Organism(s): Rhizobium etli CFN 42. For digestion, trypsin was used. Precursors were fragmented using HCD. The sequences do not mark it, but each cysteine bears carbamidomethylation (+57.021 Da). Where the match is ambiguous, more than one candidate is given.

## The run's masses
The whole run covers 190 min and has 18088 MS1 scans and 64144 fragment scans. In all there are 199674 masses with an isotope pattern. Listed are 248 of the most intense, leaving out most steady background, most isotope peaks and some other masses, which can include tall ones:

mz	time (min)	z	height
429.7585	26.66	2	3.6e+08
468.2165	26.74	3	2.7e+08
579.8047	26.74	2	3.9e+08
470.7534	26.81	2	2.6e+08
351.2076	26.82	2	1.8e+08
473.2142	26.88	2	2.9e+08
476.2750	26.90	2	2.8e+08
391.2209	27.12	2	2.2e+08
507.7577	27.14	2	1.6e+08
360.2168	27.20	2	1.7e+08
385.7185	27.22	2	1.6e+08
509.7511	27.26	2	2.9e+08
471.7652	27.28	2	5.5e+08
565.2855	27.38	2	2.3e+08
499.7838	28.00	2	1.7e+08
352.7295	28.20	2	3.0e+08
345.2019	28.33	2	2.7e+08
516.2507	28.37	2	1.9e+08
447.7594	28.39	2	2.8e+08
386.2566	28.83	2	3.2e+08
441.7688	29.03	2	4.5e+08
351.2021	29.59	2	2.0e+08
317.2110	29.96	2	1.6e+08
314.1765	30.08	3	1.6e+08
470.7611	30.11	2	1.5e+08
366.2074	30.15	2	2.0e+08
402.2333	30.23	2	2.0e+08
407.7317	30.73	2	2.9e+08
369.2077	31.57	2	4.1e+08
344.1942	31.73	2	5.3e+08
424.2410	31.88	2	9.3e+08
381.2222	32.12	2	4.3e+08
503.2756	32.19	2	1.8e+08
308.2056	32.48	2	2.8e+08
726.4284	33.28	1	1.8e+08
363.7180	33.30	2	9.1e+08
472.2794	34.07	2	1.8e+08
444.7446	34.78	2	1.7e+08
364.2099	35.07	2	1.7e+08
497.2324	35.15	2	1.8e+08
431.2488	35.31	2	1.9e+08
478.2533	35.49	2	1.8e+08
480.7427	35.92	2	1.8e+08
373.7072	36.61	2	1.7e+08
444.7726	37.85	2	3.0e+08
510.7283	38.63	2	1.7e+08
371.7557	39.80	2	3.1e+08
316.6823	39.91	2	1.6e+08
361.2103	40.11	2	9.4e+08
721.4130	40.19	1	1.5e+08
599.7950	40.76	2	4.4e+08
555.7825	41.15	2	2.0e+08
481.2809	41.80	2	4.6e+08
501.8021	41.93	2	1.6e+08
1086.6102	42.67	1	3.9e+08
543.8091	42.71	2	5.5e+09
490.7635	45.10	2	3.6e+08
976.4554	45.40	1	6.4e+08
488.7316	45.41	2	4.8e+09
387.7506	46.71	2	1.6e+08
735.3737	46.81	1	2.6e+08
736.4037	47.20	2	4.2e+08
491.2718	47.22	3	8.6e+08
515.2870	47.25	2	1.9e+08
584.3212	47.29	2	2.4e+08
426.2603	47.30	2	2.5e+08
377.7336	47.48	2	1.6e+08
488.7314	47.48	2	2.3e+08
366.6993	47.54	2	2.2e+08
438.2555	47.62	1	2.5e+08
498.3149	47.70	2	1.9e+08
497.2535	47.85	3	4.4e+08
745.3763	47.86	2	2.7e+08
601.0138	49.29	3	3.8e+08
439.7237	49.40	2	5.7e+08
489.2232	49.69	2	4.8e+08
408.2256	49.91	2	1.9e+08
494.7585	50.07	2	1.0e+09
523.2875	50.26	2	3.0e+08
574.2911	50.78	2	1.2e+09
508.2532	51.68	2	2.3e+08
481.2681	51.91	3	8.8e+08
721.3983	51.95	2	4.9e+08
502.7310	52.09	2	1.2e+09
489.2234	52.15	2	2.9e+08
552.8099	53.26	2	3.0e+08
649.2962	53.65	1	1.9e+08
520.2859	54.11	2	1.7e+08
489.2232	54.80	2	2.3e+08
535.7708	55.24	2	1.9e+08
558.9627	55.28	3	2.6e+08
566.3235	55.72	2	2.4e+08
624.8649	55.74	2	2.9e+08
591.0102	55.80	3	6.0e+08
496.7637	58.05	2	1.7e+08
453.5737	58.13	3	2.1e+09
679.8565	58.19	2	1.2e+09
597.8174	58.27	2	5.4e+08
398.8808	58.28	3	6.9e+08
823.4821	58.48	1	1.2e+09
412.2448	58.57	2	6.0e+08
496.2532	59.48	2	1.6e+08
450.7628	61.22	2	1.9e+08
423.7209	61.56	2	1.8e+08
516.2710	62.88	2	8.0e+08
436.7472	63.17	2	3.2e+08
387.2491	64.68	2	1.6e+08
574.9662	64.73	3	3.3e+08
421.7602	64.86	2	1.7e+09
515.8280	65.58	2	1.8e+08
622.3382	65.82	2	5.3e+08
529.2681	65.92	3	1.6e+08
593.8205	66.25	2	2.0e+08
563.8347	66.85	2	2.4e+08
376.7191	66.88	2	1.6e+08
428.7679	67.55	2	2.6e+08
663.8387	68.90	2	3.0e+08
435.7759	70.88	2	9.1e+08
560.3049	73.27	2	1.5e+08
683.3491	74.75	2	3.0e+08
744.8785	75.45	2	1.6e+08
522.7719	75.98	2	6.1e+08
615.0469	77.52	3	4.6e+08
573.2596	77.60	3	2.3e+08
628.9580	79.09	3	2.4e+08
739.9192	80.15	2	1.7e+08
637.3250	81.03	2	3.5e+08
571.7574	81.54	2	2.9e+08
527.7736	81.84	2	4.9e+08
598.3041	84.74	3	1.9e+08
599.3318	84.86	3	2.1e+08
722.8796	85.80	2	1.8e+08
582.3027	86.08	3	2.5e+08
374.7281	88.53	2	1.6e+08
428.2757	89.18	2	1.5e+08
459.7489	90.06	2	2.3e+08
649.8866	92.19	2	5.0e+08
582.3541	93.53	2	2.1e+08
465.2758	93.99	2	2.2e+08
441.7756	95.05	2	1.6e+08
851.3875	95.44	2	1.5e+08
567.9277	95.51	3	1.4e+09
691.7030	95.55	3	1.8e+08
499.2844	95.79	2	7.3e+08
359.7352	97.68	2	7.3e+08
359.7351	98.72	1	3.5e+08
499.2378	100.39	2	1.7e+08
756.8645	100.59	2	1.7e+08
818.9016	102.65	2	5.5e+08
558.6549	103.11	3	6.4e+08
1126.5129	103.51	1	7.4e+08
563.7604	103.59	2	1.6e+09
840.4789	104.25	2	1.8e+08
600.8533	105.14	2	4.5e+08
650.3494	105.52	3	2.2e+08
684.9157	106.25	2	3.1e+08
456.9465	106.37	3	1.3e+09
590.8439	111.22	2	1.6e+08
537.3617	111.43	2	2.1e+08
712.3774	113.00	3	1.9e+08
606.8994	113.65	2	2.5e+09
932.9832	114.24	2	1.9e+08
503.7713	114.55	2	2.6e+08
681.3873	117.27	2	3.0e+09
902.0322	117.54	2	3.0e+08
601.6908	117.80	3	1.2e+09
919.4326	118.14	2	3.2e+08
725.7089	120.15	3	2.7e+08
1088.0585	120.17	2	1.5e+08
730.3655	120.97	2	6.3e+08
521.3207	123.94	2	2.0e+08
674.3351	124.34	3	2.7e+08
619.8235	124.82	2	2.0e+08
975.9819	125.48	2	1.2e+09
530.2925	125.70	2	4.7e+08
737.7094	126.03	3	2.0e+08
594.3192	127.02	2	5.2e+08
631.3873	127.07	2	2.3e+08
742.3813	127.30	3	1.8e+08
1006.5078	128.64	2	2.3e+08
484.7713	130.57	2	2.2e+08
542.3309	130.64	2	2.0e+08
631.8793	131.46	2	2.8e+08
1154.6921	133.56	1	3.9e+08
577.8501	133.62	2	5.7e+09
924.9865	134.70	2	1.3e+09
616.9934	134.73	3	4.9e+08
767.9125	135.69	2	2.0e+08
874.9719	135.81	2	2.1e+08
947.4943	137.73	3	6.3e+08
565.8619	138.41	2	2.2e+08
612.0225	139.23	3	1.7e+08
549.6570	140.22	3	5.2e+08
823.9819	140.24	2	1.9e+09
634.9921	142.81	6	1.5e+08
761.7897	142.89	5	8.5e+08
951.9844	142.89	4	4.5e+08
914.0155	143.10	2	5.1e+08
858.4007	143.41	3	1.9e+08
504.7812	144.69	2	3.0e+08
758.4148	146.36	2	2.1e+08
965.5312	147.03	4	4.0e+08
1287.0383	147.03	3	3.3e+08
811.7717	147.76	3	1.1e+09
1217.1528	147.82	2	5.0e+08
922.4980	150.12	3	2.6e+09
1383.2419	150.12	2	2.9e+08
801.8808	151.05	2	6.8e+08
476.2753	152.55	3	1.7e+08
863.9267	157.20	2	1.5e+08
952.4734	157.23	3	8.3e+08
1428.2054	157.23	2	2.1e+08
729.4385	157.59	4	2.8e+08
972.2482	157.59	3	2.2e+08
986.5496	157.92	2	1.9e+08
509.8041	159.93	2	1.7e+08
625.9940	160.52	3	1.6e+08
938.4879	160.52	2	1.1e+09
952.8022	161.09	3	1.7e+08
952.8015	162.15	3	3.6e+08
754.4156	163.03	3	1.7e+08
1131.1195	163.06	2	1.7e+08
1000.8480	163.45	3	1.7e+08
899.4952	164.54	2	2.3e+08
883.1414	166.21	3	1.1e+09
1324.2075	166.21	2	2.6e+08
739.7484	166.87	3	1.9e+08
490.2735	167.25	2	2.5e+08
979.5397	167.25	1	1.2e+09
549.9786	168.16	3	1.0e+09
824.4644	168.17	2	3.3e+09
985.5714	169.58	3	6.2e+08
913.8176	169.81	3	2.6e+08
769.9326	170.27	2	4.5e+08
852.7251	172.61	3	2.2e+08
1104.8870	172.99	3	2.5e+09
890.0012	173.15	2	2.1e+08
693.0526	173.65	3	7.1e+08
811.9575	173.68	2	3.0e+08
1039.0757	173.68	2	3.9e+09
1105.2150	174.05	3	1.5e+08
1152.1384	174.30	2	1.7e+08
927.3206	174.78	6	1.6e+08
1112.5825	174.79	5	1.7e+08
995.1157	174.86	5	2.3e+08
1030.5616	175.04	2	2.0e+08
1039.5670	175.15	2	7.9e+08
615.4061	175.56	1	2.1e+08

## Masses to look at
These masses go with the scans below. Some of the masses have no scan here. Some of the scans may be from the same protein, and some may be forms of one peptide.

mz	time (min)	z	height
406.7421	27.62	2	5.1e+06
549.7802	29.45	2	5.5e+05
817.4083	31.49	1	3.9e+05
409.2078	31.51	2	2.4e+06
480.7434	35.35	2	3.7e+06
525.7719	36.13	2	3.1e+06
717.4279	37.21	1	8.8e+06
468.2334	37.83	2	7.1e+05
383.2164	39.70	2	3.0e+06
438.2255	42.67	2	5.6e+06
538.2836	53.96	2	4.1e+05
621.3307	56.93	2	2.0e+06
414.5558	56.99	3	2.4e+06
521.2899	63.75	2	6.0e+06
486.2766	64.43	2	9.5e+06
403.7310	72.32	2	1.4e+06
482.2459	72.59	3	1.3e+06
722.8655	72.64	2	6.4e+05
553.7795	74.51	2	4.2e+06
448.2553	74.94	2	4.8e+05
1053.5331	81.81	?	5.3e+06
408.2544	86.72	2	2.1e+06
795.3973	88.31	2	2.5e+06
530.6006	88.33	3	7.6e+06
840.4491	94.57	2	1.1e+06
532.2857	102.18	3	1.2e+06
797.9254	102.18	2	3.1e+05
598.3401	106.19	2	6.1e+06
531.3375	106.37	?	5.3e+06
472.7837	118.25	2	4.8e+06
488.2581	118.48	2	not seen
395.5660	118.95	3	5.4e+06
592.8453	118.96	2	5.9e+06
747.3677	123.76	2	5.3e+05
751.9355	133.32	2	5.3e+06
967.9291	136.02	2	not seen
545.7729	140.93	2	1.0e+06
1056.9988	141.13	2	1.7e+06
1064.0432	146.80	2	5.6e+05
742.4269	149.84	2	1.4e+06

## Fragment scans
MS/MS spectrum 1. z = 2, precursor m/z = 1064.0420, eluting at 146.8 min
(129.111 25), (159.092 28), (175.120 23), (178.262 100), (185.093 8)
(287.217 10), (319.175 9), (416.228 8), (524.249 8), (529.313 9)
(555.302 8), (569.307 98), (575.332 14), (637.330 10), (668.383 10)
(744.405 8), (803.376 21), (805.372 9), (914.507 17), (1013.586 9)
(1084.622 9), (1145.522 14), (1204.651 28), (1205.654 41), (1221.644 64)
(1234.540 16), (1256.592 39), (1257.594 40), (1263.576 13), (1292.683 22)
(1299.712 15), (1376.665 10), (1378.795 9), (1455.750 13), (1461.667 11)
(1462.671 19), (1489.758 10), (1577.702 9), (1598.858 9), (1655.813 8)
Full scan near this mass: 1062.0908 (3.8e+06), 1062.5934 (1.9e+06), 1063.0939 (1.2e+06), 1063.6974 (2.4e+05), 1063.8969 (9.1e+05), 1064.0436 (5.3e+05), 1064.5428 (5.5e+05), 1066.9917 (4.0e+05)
ID: VVAMAAEYAPQWAAVPPAER 0.75 or IVAMAADYAPQWAAVPPAER 0.10
The fragments do not clearly separate these candidates.
Fragment annotation, assuming the first: 159.092 [imm W], 175.120 [y1], 569.307 [y5], 668.383 [y6], 1221.644 [y11], 1292.683 [y12], 1455.750 [y13]

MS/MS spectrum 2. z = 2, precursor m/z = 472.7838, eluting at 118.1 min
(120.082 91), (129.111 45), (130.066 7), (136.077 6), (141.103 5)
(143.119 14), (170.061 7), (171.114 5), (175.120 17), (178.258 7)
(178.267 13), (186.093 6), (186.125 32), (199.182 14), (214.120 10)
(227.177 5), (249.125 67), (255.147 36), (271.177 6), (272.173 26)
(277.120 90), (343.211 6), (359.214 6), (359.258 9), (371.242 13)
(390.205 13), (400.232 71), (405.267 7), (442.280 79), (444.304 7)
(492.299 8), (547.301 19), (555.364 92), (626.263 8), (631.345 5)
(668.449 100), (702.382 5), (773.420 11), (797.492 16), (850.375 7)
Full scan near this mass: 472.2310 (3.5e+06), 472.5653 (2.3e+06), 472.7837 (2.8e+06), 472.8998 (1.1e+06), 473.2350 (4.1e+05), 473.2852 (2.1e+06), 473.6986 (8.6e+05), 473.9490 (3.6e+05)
ID: FEIIAVPR 0.99
Fragment annotation: 120.082 [imm F], 143.119 [AV-CO internal], 171.114 [AV internal], 175.120 [y1], 199.182 [II-CO internal], 227.177 [II internal], 249.125 [a2], 255.147 [y2-NH3], 272.173 [y2], 277.120 [b2], 371.242 [y3], 390.205 [b3], 442.280 [y4], 555.364 [y5], 668.449 [y6], 797.492 [y7]

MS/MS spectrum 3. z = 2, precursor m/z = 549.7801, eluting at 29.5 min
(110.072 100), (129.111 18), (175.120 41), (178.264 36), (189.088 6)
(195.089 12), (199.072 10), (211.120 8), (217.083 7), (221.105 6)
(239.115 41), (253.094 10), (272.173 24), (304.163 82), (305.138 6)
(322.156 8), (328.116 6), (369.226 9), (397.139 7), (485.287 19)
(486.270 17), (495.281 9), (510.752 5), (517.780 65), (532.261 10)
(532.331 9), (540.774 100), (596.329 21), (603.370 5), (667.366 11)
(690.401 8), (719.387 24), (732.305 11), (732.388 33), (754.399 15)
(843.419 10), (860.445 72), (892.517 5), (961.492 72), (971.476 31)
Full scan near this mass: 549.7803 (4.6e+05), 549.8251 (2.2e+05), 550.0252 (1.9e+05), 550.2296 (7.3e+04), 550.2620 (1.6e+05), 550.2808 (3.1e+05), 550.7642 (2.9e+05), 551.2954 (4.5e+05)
ID: HTQGMQQIR 0.99
Fragment annotation: 110.072 [imm H], 175.120 [y1], 211.120 [a2], 221.105 [b2-H2O], 239.115 [b2], 540.774 [p-H2O++], 732.388 [y6], 843.419 [y7-NH3], 860.445 [y7], 961.492 [y8]

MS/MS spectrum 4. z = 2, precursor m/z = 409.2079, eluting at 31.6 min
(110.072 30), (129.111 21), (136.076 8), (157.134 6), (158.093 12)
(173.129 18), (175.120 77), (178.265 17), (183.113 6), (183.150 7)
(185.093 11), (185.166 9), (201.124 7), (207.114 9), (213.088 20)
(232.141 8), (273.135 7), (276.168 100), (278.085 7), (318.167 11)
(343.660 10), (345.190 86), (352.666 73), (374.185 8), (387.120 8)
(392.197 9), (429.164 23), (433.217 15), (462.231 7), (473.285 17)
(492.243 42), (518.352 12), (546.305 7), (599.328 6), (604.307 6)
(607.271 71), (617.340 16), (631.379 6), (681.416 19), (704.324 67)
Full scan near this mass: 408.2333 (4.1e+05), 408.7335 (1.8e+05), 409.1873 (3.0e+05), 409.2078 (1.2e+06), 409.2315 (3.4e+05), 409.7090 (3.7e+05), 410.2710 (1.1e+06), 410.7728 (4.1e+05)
ID: IPDTDTR 0.99
Fragment annotation: 158.093 [y1-NH3], 175.120 [y1], 183.150 [a2], 185.093 [PD-CO internal], 213.088 [PD internal], 276.168 [y2], 343.660 [y6-H2O++], 352.666 [y6++], 429.164 [PDTD internal], 492.243 [y4], 607.271 [y5], 704.324 [y6]

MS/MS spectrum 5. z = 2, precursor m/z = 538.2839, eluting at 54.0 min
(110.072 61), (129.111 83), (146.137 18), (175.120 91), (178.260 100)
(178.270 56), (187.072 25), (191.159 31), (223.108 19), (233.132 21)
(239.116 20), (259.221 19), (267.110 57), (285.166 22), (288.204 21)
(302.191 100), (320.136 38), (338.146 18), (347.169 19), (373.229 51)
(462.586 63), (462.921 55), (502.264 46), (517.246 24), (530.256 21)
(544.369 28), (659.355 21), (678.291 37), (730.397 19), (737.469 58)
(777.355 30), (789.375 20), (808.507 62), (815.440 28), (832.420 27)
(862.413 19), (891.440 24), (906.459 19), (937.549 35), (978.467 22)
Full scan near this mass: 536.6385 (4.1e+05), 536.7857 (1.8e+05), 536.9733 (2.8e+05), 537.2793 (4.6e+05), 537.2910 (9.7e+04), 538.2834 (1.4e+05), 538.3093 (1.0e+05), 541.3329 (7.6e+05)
ID: M(ox)IQAQLAER 0.90
Fragment annotation: 175.120 [y1], 233.132 [a2], 815.440 [y7]
Further peaks fit a co-eluting peptide: HEAPPVGVLR, charge 2, m/z 537.81; its peaks: 267.110 [b2], 288.204 [y2], 338.146 [b3], 737.469 [y7], 808.507 [y8], 937.549 [y9]

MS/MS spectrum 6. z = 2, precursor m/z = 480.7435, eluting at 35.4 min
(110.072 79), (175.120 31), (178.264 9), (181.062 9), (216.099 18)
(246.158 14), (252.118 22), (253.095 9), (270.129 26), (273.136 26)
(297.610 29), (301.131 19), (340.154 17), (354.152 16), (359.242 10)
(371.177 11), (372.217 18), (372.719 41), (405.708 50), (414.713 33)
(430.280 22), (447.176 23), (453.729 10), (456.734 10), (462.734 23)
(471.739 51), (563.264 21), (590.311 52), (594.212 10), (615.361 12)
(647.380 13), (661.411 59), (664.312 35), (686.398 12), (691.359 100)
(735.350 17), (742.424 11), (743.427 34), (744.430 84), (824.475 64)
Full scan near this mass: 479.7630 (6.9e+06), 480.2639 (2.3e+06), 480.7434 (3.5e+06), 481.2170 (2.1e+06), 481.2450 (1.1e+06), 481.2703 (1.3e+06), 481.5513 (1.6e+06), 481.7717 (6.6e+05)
ID: unknown

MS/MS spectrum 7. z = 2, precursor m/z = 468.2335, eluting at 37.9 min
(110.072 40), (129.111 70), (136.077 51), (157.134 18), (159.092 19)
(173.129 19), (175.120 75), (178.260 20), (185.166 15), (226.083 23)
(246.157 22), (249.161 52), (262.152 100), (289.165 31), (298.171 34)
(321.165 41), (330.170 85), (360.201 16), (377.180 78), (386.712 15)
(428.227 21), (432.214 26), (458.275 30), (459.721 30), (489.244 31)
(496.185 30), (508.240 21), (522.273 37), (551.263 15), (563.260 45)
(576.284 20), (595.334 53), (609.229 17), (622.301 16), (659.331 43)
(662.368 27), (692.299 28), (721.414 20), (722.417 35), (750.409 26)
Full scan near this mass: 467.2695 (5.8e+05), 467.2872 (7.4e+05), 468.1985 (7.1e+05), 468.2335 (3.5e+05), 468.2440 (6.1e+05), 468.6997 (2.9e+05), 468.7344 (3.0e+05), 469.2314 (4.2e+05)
ID: unknown

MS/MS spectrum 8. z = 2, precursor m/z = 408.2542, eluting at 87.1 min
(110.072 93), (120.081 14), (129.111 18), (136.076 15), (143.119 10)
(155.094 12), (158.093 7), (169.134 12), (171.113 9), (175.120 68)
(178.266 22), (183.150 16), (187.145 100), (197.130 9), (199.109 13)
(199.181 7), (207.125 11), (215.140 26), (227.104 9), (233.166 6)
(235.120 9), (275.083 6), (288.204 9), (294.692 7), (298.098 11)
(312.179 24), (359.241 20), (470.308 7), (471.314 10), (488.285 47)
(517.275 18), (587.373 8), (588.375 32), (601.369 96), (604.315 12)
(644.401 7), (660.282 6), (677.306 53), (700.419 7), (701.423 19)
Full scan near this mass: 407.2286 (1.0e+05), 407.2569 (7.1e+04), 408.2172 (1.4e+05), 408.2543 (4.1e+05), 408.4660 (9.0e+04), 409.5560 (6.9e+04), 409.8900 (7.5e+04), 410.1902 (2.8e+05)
ID: TLIEALR 0.90
Fragment annotation: 158.093 [y1-NH3], 175.120 [y1], 187.145 [a2], 197.130 [b2-H2O], 215.140 [b2], 288.204 [y2], 359.241 [y3], 488.285 [y4], 601.369 [y5]

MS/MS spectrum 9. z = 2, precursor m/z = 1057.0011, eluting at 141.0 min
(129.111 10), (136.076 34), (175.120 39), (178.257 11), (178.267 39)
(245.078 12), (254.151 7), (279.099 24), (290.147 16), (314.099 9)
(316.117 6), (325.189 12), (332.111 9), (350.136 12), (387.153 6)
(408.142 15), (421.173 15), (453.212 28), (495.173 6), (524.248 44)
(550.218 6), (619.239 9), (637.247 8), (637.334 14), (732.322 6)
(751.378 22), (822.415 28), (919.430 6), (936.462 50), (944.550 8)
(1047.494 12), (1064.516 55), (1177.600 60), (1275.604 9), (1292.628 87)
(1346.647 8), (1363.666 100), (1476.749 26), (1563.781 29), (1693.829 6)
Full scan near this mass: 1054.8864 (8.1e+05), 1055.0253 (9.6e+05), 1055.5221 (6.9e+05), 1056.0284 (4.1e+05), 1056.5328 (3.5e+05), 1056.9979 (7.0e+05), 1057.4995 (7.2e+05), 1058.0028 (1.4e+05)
ID: AAYDESLADLQNANLAYDR 0.99
Fragment annotation: 136.076 [imm Y], 175.120 [y1], 245.078 [DE internal], 279.099 [YD internal], 290.147 [y2], 314.099 [DES-H2O internal], 332.111 [DES internal], 350.136 [AYD internal], 408.142 [YDE internal], 421.173 [b4], 453.212 [y3], 495.173 [YDES internal], 524.248 [y4], 550.218 [b5], 619.239 [b6-H2O], 637.247 [b6], 637.334 [y5], 732.322 [b7-H2O], 751.378 [y6], 822.415 [y7], 919.430 [y8-NH3], 936.462 [y8], 1047.494 [y9-NH3], 1064.516 [y9], 1177.600 [y10], 1275.604 [y11-NH3], 1292.628 [y11], 1346.647 [y12-NH3], 1363.666 [y12], 1476.749 [y13], 1563.781 [y14]

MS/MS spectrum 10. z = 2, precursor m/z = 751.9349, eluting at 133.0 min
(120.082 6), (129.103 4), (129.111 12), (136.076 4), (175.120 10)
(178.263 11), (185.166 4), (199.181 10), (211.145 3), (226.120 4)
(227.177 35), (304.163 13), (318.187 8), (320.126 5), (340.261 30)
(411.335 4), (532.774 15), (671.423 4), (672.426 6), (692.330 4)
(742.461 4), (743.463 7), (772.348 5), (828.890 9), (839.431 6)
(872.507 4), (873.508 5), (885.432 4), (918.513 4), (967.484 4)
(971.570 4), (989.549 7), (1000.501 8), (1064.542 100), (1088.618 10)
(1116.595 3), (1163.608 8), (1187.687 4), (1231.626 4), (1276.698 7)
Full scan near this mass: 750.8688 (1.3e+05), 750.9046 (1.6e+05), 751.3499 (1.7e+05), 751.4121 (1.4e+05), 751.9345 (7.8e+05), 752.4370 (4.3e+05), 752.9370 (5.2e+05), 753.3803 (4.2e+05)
ID: ILLVPQTETGLYR 0.99
Fragment annotation: 136.076 [imm Y], 175.120 [y1], 199.181 [a2], 226.120 [PQ internal], 227.177 [b2], 340.261 [b3], 532.774 [y9++], 839.431 [y7], 967.484 [y8], 1064.542 [y9], 1163.608 [y10], 1276.698 [y11]

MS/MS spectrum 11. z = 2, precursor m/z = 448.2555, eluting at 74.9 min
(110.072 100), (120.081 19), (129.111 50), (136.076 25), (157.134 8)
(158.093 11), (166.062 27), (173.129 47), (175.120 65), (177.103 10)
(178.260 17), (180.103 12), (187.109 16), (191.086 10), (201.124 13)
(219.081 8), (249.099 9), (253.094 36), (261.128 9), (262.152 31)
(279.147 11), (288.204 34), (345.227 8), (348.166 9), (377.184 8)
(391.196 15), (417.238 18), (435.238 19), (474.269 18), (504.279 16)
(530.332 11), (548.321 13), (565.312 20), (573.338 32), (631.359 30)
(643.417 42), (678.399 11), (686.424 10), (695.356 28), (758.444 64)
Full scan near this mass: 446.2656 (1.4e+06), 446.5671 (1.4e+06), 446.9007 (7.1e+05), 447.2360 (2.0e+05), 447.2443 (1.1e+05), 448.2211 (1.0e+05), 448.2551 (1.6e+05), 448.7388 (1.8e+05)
ID: HDLLELR 0.99
Fragment annotation: 110.072 [imm H], 158.093 [y1-NH3], 175.120 [y1], 253.094 [b2], 288.204 [y2], 348.166 [b3-H2O], 530.332 [y4], 643.417 [y5], 758.444 [y6]

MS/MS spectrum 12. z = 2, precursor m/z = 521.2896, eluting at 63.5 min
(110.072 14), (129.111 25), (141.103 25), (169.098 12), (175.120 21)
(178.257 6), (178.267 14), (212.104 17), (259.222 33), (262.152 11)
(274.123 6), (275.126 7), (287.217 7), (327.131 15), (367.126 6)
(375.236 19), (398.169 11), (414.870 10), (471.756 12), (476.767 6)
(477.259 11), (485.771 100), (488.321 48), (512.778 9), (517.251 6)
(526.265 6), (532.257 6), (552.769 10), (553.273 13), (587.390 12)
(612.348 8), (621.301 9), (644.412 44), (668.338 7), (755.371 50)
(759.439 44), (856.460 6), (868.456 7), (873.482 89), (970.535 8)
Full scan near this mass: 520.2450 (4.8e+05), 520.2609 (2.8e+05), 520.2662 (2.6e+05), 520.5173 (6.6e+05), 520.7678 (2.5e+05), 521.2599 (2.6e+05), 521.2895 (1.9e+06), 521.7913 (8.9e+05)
ID: APNDGVILSR 0.99
Fragment annotation: 141.103 [a2], 169.098 [b2], 175.120 [y1], 212.104 [PN internal], 262.152 [y2], 327.131 [PND internal], 375.236 [y3], 398.169 [b4], 476.767 [y9-H2O++], 477.259 [y9-NH3++], 485.771 [y9++], 488.321 [y4], 512.778 [p-NH3++], 587.390 [y5], 644.412 [y6], 759.439 [y7], 856.460 [y8-NH3], 873.482 [y8], 970.535 [y9]

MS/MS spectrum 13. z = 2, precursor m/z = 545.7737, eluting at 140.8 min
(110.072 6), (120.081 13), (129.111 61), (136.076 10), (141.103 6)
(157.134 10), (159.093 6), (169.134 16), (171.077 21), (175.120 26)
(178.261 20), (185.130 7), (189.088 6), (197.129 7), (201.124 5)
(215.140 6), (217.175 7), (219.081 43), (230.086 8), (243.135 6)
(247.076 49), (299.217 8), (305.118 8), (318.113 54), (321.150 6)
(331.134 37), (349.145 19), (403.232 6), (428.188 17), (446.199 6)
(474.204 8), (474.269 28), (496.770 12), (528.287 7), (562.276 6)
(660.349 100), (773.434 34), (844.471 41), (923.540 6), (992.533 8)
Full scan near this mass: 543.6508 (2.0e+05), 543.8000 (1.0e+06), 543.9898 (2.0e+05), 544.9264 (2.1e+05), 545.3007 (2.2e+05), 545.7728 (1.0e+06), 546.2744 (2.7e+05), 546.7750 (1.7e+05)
ID: DMAIWAIDR 0.99
Fragment annotation: 157.134 [AI-CO internal], 159.093 [imm W], 175.120 [y1], 185.130 [AI internal], 219.081 [a2], 247.076 [b2], 318.113 [b3], 403.232 [y3], 474.269 [y4], 660.349 [y5], 773.434 [y6], 844.471 [y7]

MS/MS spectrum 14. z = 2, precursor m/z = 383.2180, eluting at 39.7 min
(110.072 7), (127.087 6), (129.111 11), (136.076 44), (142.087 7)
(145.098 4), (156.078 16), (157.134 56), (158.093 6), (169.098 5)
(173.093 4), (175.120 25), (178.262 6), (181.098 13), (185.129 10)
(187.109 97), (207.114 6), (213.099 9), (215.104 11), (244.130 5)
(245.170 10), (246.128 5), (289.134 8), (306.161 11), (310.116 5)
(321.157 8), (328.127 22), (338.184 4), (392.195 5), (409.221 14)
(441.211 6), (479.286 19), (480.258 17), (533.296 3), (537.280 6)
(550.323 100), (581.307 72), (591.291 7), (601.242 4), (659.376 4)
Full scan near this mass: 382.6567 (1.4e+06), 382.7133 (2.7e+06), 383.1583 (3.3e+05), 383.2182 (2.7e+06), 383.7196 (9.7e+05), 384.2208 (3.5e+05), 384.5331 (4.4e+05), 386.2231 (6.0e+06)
ID: AITAAYR 0.99
Fragment annotation: 136.076 [imm Y], 157.134 [a2], 158.093 [y1-NH3], 175.120 [y1], 185.129 [b2], 244.130 [TAA internal], 321.157 [y2-NH3], 338.184 [y2], 392.195 [y3-NH3], 409.221 [y3], 480.258 [y4], 581.307 [y5]

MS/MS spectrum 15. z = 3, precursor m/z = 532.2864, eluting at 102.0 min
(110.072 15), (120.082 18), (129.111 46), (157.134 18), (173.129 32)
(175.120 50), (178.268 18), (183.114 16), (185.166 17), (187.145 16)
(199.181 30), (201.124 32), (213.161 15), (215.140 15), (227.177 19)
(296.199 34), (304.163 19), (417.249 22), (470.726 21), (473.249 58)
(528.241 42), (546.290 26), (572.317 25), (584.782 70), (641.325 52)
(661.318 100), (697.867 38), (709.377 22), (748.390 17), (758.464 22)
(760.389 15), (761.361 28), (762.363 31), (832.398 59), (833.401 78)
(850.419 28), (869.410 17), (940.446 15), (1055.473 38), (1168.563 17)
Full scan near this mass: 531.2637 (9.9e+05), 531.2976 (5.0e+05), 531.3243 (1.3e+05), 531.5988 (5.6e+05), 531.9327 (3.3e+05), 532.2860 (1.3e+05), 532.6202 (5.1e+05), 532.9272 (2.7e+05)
ID: VTLLIDACHVGPGSR 0.99
Fragment annotation: 110.072 [imm H], 173.129 [a2], 175.120 [y1], 183.114 [b2-H2O], 187.145 [TL-CO internal], 199.181 [LL-CO internal], 201.124 [b2], 215.140 [TL internal], 227.177 [LL internal], 296.199 [b3-H2O], 470.726 [y9++], 473.249 [y5], 528.241 [y10++], 572.317 [y6], 584.782 [y11++], 641.325 [y12++], 697.867 [y13++], 709.377 [y7], 748.390 [y14++], 869.410 [y8], 940.446 [y9], 1055.473 [y10], 1168.563 [y11]
Further peaks fit a co-eluting peptide: LNRFDDAVDELER, charge 3, m/z 531.26; its peaks: 304.163 [y2], 417.249 [y3], 546.290 [y4], 661.318 [y5], 760.389 [y6], 761.361 [b6], 832.398 [b7]

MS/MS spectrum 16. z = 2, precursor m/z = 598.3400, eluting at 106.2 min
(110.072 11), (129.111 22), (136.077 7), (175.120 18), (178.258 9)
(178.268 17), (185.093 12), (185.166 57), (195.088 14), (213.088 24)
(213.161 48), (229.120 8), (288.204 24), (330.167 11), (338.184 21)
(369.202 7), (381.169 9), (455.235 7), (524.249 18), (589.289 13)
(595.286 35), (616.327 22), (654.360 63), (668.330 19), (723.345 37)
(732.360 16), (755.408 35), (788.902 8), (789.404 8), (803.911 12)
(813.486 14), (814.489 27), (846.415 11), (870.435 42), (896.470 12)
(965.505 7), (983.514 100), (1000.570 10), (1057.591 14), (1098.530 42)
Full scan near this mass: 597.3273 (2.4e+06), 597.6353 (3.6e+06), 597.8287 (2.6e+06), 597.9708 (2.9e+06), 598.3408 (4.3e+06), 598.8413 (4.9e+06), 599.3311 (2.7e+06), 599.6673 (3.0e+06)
ID: IVIDTPGPDLR 0.99
Fragment annotation: 175.120 [y1], 185.093 [PD-CO internal], 185.166 [a2], 213.088 [PD internal], 213.161 [b2], 229.120 [ID internal], 288.204 [y2], 330.167 [IDT internal], 369.202 [y7-H2O++], 654.360 [y6], 755.408 [y7], 870.435 [y8], 965.505 [y9-H2O], 983.514 [y9]

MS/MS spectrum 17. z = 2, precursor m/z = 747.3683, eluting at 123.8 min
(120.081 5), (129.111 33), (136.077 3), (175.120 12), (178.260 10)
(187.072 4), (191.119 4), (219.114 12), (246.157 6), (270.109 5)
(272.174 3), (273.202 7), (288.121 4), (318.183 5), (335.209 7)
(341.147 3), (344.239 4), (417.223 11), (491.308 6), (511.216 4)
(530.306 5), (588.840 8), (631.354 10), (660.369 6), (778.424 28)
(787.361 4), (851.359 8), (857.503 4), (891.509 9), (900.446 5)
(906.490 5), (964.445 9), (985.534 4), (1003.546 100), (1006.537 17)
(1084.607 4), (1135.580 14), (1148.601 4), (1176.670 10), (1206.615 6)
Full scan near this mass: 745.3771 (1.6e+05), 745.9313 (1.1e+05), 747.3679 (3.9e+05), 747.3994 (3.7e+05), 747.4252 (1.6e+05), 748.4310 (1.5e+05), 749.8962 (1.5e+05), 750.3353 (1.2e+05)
ID: GETAEDIFTIGNAR 0.99
Fragment annotation: 120.081 [imm F], 175.120 [y1], 187.072 [b2], 246.157 [y2], 270.109 [b3-H2O], 288.121 [b3], 341.147 [b4-H2O], 417.223 [y4], 530.306 [y5], 631.354 [y6], 778.424 [y7], 891.509 [y8], 1006.537 [y9], 1135.580 [y10], 1206.615 [y11]

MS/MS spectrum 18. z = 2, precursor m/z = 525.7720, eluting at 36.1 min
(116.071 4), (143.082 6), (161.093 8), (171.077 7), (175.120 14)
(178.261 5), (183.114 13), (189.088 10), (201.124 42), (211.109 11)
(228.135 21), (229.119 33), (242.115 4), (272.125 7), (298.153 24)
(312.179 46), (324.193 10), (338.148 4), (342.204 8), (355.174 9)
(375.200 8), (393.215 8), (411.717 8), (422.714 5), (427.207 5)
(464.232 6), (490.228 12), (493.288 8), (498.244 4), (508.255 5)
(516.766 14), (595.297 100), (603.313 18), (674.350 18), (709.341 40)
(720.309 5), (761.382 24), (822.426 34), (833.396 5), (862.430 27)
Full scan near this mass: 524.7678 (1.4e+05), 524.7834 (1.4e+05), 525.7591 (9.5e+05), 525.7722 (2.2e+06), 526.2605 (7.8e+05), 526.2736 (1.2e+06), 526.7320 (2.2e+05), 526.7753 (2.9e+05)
ID: EVLNPADHR 0.99
Fragment annotation: 175.120 [y1], 201.124 [a2], 211.109 [b2-H2O], 228.135 [LN internal], 229.119 [b2], 298.153 [y5++], 312.179 [y2], 324.193 [b3-H2O], 342.204 [b3], 355.174 [y6++], 411.717 [y7++], 427.207 [y3], 498.244 [y4], 516.766 [p-H2O++], 595.297 [y5], 709.341 [y6], 822.426 [y7]
Further peaks fit a co-eluting peptide: STTSAIDAER, charge 2, m/z 525.76; its peaks: 189.088 [b2], 375.200 [y3], 490.228 [y4], 603.313 [y5], 674.350 [y6], 761.382 [y7], 862.430 [y8]

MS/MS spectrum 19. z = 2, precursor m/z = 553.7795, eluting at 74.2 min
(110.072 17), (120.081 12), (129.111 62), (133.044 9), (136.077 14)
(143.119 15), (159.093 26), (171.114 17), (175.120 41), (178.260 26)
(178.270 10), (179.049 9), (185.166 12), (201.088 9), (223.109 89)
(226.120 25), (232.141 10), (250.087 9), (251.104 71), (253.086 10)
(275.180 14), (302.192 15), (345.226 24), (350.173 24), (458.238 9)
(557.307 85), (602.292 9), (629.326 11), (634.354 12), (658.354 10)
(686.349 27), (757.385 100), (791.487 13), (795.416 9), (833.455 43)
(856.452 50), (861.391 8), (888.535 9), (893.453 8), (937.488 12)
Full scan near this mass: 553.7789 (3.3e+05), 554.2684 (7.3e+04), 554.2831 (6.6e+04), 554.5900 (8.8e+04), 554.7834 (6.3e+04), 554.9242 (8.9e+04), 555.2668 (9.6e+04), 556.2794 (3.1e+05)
ID: SYVAEPDLGR 0.99
Fragment annotation: 136.077 [imm Y], 143.119 [VA-CO internal], 171.114 [VA internal], 175.120 [y1], 201.088 [AE internal], 223.109 [a2], 232.141 [y2], 251.104 [b2], 345.226 [y3], 350.173 [b3], 557.307 [y5], 686.349 [y6], 757.385 [y7], 856.452 [y8]

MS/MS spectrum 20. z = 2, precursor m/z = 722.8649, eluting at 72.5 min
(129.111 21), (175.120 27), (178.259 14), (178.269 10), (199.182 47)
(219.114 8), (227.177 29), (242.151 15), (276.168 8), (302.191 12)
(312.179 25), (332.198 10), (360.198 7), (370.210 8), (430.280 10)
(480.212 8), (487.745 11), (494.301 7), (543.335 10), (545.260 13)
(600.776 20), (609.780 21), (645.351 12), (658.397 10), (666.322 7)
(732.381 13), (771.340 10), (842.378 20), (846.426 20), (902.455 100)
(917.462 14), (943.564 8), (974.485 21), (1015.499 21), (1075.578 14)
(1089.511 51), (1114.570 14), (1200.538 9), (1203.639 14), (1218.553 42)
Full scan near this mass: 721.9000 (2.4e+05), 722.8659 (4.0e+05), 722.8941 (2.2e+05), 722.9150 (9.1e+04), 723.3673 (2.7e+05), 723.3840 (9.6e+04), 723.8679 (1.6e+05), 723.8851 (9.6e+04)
ID: LLEN(deam)GANSSFVHR 0.99
Fragment annotation: 175.120 [y1], 199.182 [a2], 227.177 [b2], 312.179 [y2], 487.745 [y9++], 545.260 [y10++], 600.776 [y11-H2O++], 609.780 [y11++], 645.351 [y5], 666.322 [y12++], 732.381 [y6], 846.426 [y7], 917.462 [y8], 974.485 [y9], 1089.511 [y10], 1200.538 [y11-H2O], 1218.553 [y11]

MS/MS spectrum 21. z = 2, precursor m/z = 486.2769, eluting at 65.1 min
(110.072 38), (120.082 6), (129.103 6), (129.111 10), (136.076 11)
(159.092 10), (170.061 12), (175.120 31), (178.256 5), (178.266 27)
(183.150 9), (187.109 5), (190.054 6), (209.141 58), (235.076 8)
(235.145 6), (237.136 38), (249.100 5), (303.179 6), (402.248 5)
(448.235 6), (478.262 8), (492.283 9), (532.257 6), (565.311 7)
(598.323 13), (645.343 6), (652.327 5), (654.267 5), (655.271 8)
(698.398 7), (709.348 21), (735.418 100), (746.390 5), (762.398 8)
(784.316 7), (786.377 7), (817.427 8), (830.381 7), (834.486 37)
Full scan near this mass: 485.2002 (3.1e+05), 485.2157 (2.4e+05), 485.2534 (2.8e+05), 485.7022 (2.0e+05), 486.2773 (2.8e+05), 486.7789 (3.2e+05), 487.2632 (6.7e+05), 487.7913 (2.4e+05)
ID: HVGLYGLGR 0.99
Fragment annotation: 110.072 [imm H], 136.076 [imm Y], 175.120 [y1], 209.141 [a2], 237.136 [b2], 402.248 [y4], 565.311 [y5], 735.418 [y7], 834.486 [y8]
Further peaks fit a co-eluting peptide: GVATIEPMR, charge 2, m/z 487.26; its peaks: 532.257 [y4], 645.343 [y5], 746.390 [y6], 817.427 [y7]

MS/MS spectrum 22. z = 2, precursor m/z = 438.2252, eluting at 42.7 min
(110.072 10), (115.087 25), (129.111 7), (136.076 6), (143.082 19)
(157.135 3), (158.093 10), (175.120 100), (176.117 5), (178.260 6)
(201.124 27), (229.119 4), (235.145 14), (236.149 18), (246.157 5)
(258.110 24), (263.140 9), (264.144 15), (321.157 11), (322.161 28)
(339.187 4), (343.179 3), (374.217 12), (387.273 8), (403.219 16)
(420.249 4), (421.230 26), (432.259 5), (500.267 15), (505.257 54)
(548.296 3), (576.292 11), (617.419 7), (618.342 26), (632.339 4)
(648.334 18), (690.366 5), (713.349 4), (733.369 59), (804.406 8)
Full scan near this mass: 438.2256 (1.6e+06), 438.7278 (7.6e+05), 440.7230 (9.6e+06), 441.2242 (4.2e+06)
ID: AADIMQAR 0.99
Fragment annotation: 115.087 [a2], 143.082 [b2], 158.093 [y1-NH3], 175.120 [y1], 201.124 [DI-CO internal], 229.119 [DI internal], 246.157 [y2], 258.110 [b3], 374.217 [y3], 505.257 [y4], 618.342 [y5], 733.369 [y6], 804.406 [y7]

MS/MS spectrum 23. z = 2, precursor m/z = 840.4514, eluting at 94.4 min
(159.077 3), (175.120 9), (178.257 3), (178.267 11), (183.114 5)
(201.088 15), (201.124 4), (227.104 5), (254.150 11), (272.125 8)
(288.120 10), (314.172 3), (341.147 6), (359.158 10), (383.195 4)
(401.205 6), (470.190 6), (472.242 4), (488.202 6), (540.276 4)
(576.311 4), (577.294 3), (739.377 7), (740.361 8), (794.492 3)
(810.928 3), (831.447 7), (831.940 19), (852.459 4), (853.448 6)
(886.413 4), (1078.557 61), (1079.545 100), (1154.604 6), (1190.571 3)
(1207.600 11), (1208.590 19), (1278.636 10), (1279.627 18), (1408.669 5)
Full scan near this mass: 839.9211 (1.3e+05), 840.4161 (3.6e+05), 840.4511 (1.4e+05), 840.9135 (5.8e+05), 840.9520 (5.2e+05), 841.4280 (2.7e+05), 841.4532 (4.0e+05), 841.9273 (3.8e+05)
ID: unknown

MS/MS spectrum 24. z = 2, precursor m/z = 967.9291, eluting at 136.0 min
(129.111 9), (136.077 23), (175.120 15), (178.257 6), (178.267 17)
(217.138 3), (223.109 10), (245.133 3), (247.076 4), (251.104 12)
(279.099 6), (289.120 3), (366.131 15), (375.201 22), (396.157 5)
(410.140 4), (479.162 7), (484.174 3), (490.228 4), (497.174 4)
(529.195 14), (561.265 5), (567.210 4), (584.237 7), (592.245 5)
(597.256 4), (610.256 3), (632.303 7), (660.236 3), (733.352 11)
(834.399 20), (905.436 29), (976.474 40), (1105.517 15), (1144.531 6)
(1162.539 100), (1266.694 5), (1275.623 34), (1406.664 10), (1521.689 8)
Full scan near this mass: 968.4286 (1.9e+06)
ID: YSYDMLGEAATTAADAER 0.99
Fragment annotation: 136.077 [imm Y], 175.120 [y1], 217.138 [ML-CO internal], 223.109 [a2], 245.133 [ML internal], 247.076 [DM internal], 251.104 [b2], 279.099 [YD internal], 366.131 [SYD internal], 375.201 [y3], 396.157 [b3-H2O], 410.140 [YDM internal], 490.228 [y4], 497.174 [SYDM internal], 529.195 [b4], 561.265 [y5], 632.303 [y6], 660.236 [b5], 733.352 [y7], 834.399 [y8], 905.436 [y9], 976.474 [y10], 1105.517 [y11], 1144.531 [y12-H2O], 1162.539 [y12], 1275.623 [y13], 1406.664 [y14], 1521.689 [y15]

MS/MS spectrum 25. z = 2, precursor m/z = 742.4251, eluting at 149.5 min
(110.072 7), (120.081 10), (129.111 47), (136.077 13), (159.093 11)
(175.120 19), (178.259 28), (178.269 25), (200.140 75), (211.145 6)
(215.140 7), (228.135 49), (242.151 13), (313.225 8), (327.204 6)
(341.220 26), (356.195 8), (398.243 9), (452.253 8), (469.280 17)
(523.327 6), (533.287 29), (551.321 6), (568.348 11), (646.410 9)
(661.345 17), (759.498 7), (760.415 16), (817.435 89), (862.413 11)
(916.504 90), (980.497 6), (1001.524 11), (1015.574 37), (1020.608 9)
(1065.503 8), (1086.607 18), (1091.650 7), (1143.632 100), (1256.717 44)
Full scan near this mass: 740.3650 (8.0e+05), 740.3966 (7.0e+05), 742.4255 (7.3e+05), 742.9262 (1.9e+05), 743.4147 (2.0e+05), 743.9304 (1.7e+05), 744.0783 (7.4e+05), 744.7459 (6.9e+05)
ID: NIIGAVVGVQPFGGR 0.99
Fragment annotation: 120.081 [imm F], 175.120 [y1], 200.140 [a2], 228.135 [b2], 242.151 [IGA internal], 313.225 [a3], 327.204 [GAVV internal], 341.220 [b3], 398.243 [b4], 452.253 [b5-NH3], 469.280 [b5], 533.287 [y5], 551.321 [b6-NH3], 568.348 [b6], 661.345 [y6], 760.415 [y7], 817.435 [y8], 916.504 [y9], 1015.574 [y10], 1086.607 [y11], 1143.632 [y12], 1256.717 [y13]

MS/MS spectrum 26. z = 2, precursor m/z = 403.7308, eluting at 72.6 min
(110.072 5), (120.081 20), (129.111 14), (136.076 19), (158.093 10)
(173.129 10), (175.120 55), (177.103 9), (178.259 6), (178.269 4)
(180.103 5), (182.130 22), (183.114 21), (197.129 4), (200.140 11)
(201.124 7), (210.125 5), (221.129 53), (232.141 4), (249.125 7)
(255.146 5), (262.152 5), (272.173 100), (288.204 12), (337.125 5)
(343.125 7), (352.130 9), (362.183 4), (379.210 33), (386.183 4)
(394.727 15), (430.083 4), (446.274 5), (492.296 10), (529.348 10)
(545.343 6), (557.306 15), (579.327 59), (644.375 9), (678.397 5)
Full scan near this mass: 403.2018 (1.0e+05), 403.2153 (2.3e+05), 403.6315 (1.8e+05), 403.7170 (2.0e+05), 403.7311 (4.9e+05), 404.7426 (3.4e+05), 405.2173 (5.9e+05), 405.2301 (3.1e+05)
ID: QVSLGFR 0.95
Fragment annotation: 120.081 [imm F], 158.093 [y1-NH3], 175.120 [y1], 200.140 [a2], 210.125 [b2-H2O], 362.183 [y3-NH3], 379.210 [y3], 394.727 [p-H2O++], 492.296 [y4], 579.327 [y5], 678.397 [y6]

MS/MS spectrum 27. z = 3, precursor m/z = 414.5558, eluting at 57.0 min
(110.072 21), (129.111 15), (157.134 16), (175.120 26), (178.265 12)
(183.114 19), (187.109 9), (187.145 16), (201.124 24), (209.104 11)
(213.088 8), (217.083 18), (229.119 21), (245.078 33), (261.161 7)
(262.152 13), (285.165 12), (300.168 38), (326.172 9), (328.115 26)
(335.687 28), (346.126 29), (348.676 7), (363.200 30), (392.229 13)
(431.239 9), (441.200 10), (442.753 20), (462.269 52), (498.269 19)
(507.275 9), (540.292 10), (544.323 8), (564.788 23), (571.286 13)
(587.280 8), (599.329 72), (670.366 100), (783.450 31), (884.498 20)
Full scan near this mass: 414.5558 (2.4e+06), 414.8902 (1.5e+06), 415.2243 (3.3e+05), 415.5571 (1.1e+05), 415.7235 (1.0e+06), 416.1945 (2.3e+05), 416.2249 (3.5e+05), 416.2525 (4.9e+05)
ID: LDETIAHVTSR 0.99
Fragment annotation: 110.072 [imm H], 175.120 [y1], 201.124 [a2], 209.104 [AH internal], 217.083 [DE-CO internal], 229.119 [b2], 245.078 [DE internal], 262.152 [y2], 300.168 [y5++], 328.115 [DET-H2O internal], 335.687 [y6++], 346.126 [DET internal], 363.200 [y3], 392.229 [y7++], 441.200 [b4-H2O], 442.753 [y8++], 462.269 [y4], 498.269 [y9-H2O++], 507.275 [y9++], 564.788 [y10++], 599.329 [y5], 670.366 [y6], 783.450 [y7], 884.498 [y8]

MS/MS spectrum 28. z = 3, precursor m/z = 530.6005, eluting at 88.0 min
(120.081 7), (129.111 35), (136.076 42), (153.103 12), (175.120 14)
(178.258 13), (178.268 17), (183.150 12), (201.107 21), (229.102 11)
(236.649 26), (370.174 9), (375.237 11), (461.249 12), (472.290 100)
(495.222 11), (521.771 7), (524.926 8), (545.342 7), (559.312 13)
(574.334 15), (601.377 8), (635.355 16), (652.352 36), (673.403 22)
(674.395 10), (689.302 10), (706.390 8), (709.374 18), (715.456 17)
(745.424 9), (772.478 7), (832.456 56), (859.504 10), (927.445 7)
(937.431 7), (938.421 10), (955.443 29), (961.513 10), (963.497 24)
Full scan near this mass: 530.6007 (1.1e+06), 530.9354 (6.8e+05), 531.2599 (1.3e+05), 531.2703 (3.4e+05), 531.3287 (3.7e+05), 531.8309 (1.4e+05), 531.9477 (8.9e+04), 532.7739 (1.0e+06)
ID: DGNWRPGTAYPLSR 0.99
Fragment annotation: 136.076 [imm Y], 175.120 [y1], 236.649 [y4++], 375.237 [y3], 472.290 [y4], 524.926 [p-NH3+++], 559.312 [y10++], 635.355 [y5], 652.352 [y11++], 706.390 [y6], 709.374 [y12++], 927.445 [a9], 937.431 [b9-H2O], 938.421 [b9-NH3], 955.443 [b9], 961.513 [y9]

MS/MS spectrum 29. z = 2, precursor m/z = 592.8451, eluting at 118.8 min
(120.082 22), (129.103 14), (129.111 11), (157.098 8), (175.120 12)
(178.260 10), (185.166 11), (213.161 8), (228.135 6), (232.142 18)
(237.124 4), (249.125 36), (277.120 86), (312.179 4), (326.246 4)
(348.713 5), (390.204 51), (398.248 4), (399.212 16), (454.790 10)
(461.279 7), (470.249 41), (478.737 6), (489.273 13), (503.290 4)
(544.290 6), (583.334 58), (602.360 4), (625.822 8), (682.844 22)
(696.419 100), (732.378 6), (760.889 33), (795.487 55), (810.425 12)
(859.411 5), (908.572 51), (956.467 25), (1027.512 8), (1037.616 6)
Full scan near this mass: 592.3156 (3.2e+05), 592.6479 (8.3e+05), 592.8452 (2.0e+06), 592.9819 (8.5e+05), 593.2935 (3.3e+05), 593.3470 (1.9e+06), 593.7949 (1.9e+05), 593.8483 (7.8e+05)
ID: FELVLLASHR 0.99
Fragment annotation: 120.082 [imm F], 175.120 [y1], 185.166 [LV-CO internal], 213.161 [LV internal], 249.125 [a2], 277.120 [b2], 312.179 [y2], 326.246 [LVL internal], 348.713 [y6++], 390.204 [b3], 398.248 [y7++], 399.212 [y3], 454.790 [y8++], 461.279 [a4], 470.249 [y4], 489.273 [b4], 583.334 [y5], 602.360 [b5], 696.419 [y6], 795.487 [y7], 908.572 [y8], 1037.616 [y9]

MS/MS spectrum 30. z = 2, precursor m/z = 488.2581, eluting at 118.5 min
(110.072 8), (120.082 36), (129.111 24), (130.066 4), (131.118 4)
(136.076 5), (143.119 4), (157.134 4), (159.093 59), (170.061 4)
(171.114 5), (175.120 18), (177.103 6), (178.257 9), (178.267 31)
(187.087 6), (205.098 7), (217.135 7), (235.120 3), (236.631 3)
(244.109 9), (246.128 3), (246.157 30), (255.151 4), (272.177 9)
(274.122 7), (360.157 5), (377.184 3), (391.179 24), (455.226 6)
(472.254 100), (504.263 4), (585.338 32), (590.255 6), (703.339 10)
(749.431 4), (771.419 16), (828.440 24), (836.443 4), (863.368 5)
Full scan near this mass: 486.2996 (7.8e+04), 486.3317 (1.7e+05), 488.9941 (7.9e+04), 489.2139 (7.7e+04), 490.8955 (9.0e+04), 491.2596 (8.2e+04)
ID: FGWLPEAR 0.99
Fragment annotation: 120.082 [imm F], 159.093 [imm W], 175.120 [y1], 177.103 [a2], 187.087 [b2-H2O], 205.098 [b2], 236.631 [y4++], 244.109 [GW internal], 246.157 [y2], 391.179 [b3], 455.226 [y4-NH3], 472.254 [y4], 504.263 [b4], 585.338 [y5], 771.419 [y6], 828.440 [y7]

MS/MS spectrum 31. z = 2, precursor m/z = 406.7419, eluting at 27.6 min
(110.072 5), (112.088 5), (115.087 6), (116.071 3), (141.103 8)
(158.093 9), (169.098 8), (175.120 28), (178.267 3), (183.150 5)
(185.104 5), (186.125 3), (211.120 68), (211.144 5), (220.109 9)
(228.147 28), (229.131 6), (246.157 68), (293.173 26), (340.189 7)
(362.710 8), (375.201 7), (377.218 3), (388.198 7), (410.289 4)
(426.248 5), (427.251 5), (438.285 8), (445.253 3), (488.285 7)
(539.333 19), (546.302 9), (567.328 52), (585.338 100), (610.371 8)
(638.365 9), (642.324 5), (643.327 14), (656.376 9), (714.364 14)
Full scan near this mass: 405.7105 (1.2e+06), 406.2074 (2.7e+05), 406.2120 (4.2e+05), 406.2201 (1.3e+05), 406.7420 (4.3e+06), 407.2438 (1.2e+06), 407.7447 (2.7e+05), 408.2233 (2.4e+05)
ID: ARPLEAR 0.99
Fragment annotation: 112.088 [imm R-NH3], 158.093 [y1-NH3], 175.120 [y1], 183.150 [PL-CO internal], 211.120 [b2-NH3], 211.144 [PL internal], 228.147 [b2], 229.131 [y2-NH3], 246.157 [y2], 293.173 [y5++], 340.189 [PLE internal], 362.710 [y6-NH3++], 375.201 [y3], 410.289 [a4], 438.285 [b4], 488.285 [y4], 539.333 [a5], 567.328 [b5], 585.338 [y5], 610.371 [a6], 638.365 [b6]

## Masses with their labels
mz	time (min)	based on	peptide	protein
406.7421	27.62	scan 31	ARPLEAR	putA
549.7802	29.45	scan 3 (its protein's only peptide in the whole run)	HTQGMQQIR	Oxidoreductase protein (Q2K1Y0) (rests on one peptide)
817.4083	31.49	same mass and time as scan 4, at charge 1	IPDTDTR	putA
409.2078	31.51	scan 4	IPDTDTR	putA
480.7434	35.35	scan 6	not assigned	-
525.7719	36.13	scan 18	EVLNPADHR	putA
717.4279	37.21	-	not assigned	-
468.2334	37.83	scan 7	not assigned	-
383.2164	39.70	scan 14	AITAAYR	putA
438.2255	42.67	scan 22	AADIMQAR	putA
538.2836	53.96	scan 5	M(ox)IQAQLAER	putA
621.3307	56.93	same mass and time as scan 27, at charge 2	LDETIAHVTSR	putA
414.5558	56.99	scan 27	LDETIAHVTSR	putA
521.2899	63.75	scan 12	APNDGVILSR	Probable protein secretion protein, HlyD family (Q2K572)
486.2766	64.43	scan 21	HVGLYGLGR	Probable 2-hydroxyacid dehydrogenase protein (Q2K460)
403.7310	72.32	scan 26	QVSLGFR	Probable protein secretion protein, HlyD family (Q2K572)
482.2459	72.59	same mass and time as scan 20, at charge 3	LLEN(deam)GANSSFVHR	putA
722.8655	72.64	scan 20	LLEN(deam)GANSSFVHR	putA
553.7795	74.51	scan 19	SYVAEPDLGR	Probable protein secretion protein, HlyD family (Q2K572)
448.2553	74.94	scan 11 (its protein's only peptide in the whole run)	HDLLELR	Hypothetical conserved protein (Q2K8P4) (rests on one peptide)
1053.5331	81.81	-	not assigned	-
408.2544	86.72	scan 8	TLIEALR	putA
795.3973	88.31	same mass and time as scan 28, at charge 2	DGNWRPGTAYPLSR	Probable 2-hydroxyacid dehydrogenase protein (Q2K460)
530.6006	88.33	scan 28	DGNWRPGTAYPLSR	Probable 2-hydroxyacid dehydrogenase protein (Q2K460)
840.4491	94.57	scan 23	not assigned	-
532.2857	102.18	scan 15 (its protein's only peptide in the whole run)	VTLLIDACHVGPGSR	Serine protease protein, trypsin family (Q2K0C3) (rests on one peptide)
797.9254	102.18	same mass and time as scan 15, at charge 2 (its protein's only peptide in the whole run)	VTLLIDACHVGPGSR	Serine protease protein, trypsin family (Q2K0C3) (rests on one peptide)
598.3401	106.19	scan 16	IVIDTPGPDLR	Probable protein secretion protein, HlyD family (Q2K572)
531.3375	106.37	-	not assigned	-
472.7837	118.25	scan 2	FEIIAVPR	Probable 2-hydroxyacid dehydrogenase protein (Q2K460)
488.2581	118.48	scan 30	FGWLPEAR	Probable protein secretion protein, HlyD family (Q2K572)
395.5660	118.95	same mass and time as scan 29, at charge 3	FELVLLASHR	rpoZ
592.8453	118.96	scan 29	FELVLLASHR	rpoZ
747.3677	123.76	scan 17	GETAEDIFTIGNAR	Probable acetamidase/formamidase protein (Q2K214)
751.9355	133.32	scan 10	ILLVPQTETGLYR	putA
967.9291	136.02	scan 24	YSYDMLGEAATTAADAER	putA
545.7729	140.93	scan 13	DMAIWAIDR	Probable acetamidase/formamidase protein (Q2K214)
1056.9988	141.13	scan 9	AAYDESLADLQNANLAYDR	Probable protein secretion protein, HlyD family (Q2K572)
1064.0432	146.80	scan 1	VVAMAAEYAPQWAAVPPAER (uncertain)	putA, if the peptide is right
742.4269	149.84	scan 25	NIIGAVVGVQPFGGR	putA

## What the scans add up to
- Scans 2, 21 and 28: 3 peptides of Probable 2-hydroxyacid dehydrogenase protein (RHE_CH03621, Q2K460). These scans cover residues 24-31, 125-138 and 145-153 of its 318 residues.
- Scans 4, 5, 8, 10, 14, 18, 20, 22, 24, 25, 27 and 31: 12 peptides of Bifunctional protein PutA (putA, Q2JYR2). These scans cover residues 36-42, 72-78, 113-119, 210-216, 220-237, 492-504, 593-601, 644-651, 791-799, 980-990, 1001-1015 and 1104-1116 of its 1235 residues. Scan 1 may belong here too.
- Scans 9, 12, 16, 19, 26 and 30: 6 peptides of Probable protein secretion protein, HlyD family (RHE_CH03250, Q2K572). These scans cover residues 28-35, 48-54, 119-137, 213-222, 249-258 and 310-320 of its 337 residues.
- Scans 13 and 17: 2 peptides of Probable acetamidase/formamidase protein (RHE_PB00087, Q2K214). These scans cover residues 106-114 and 228-241 of its 304 residues.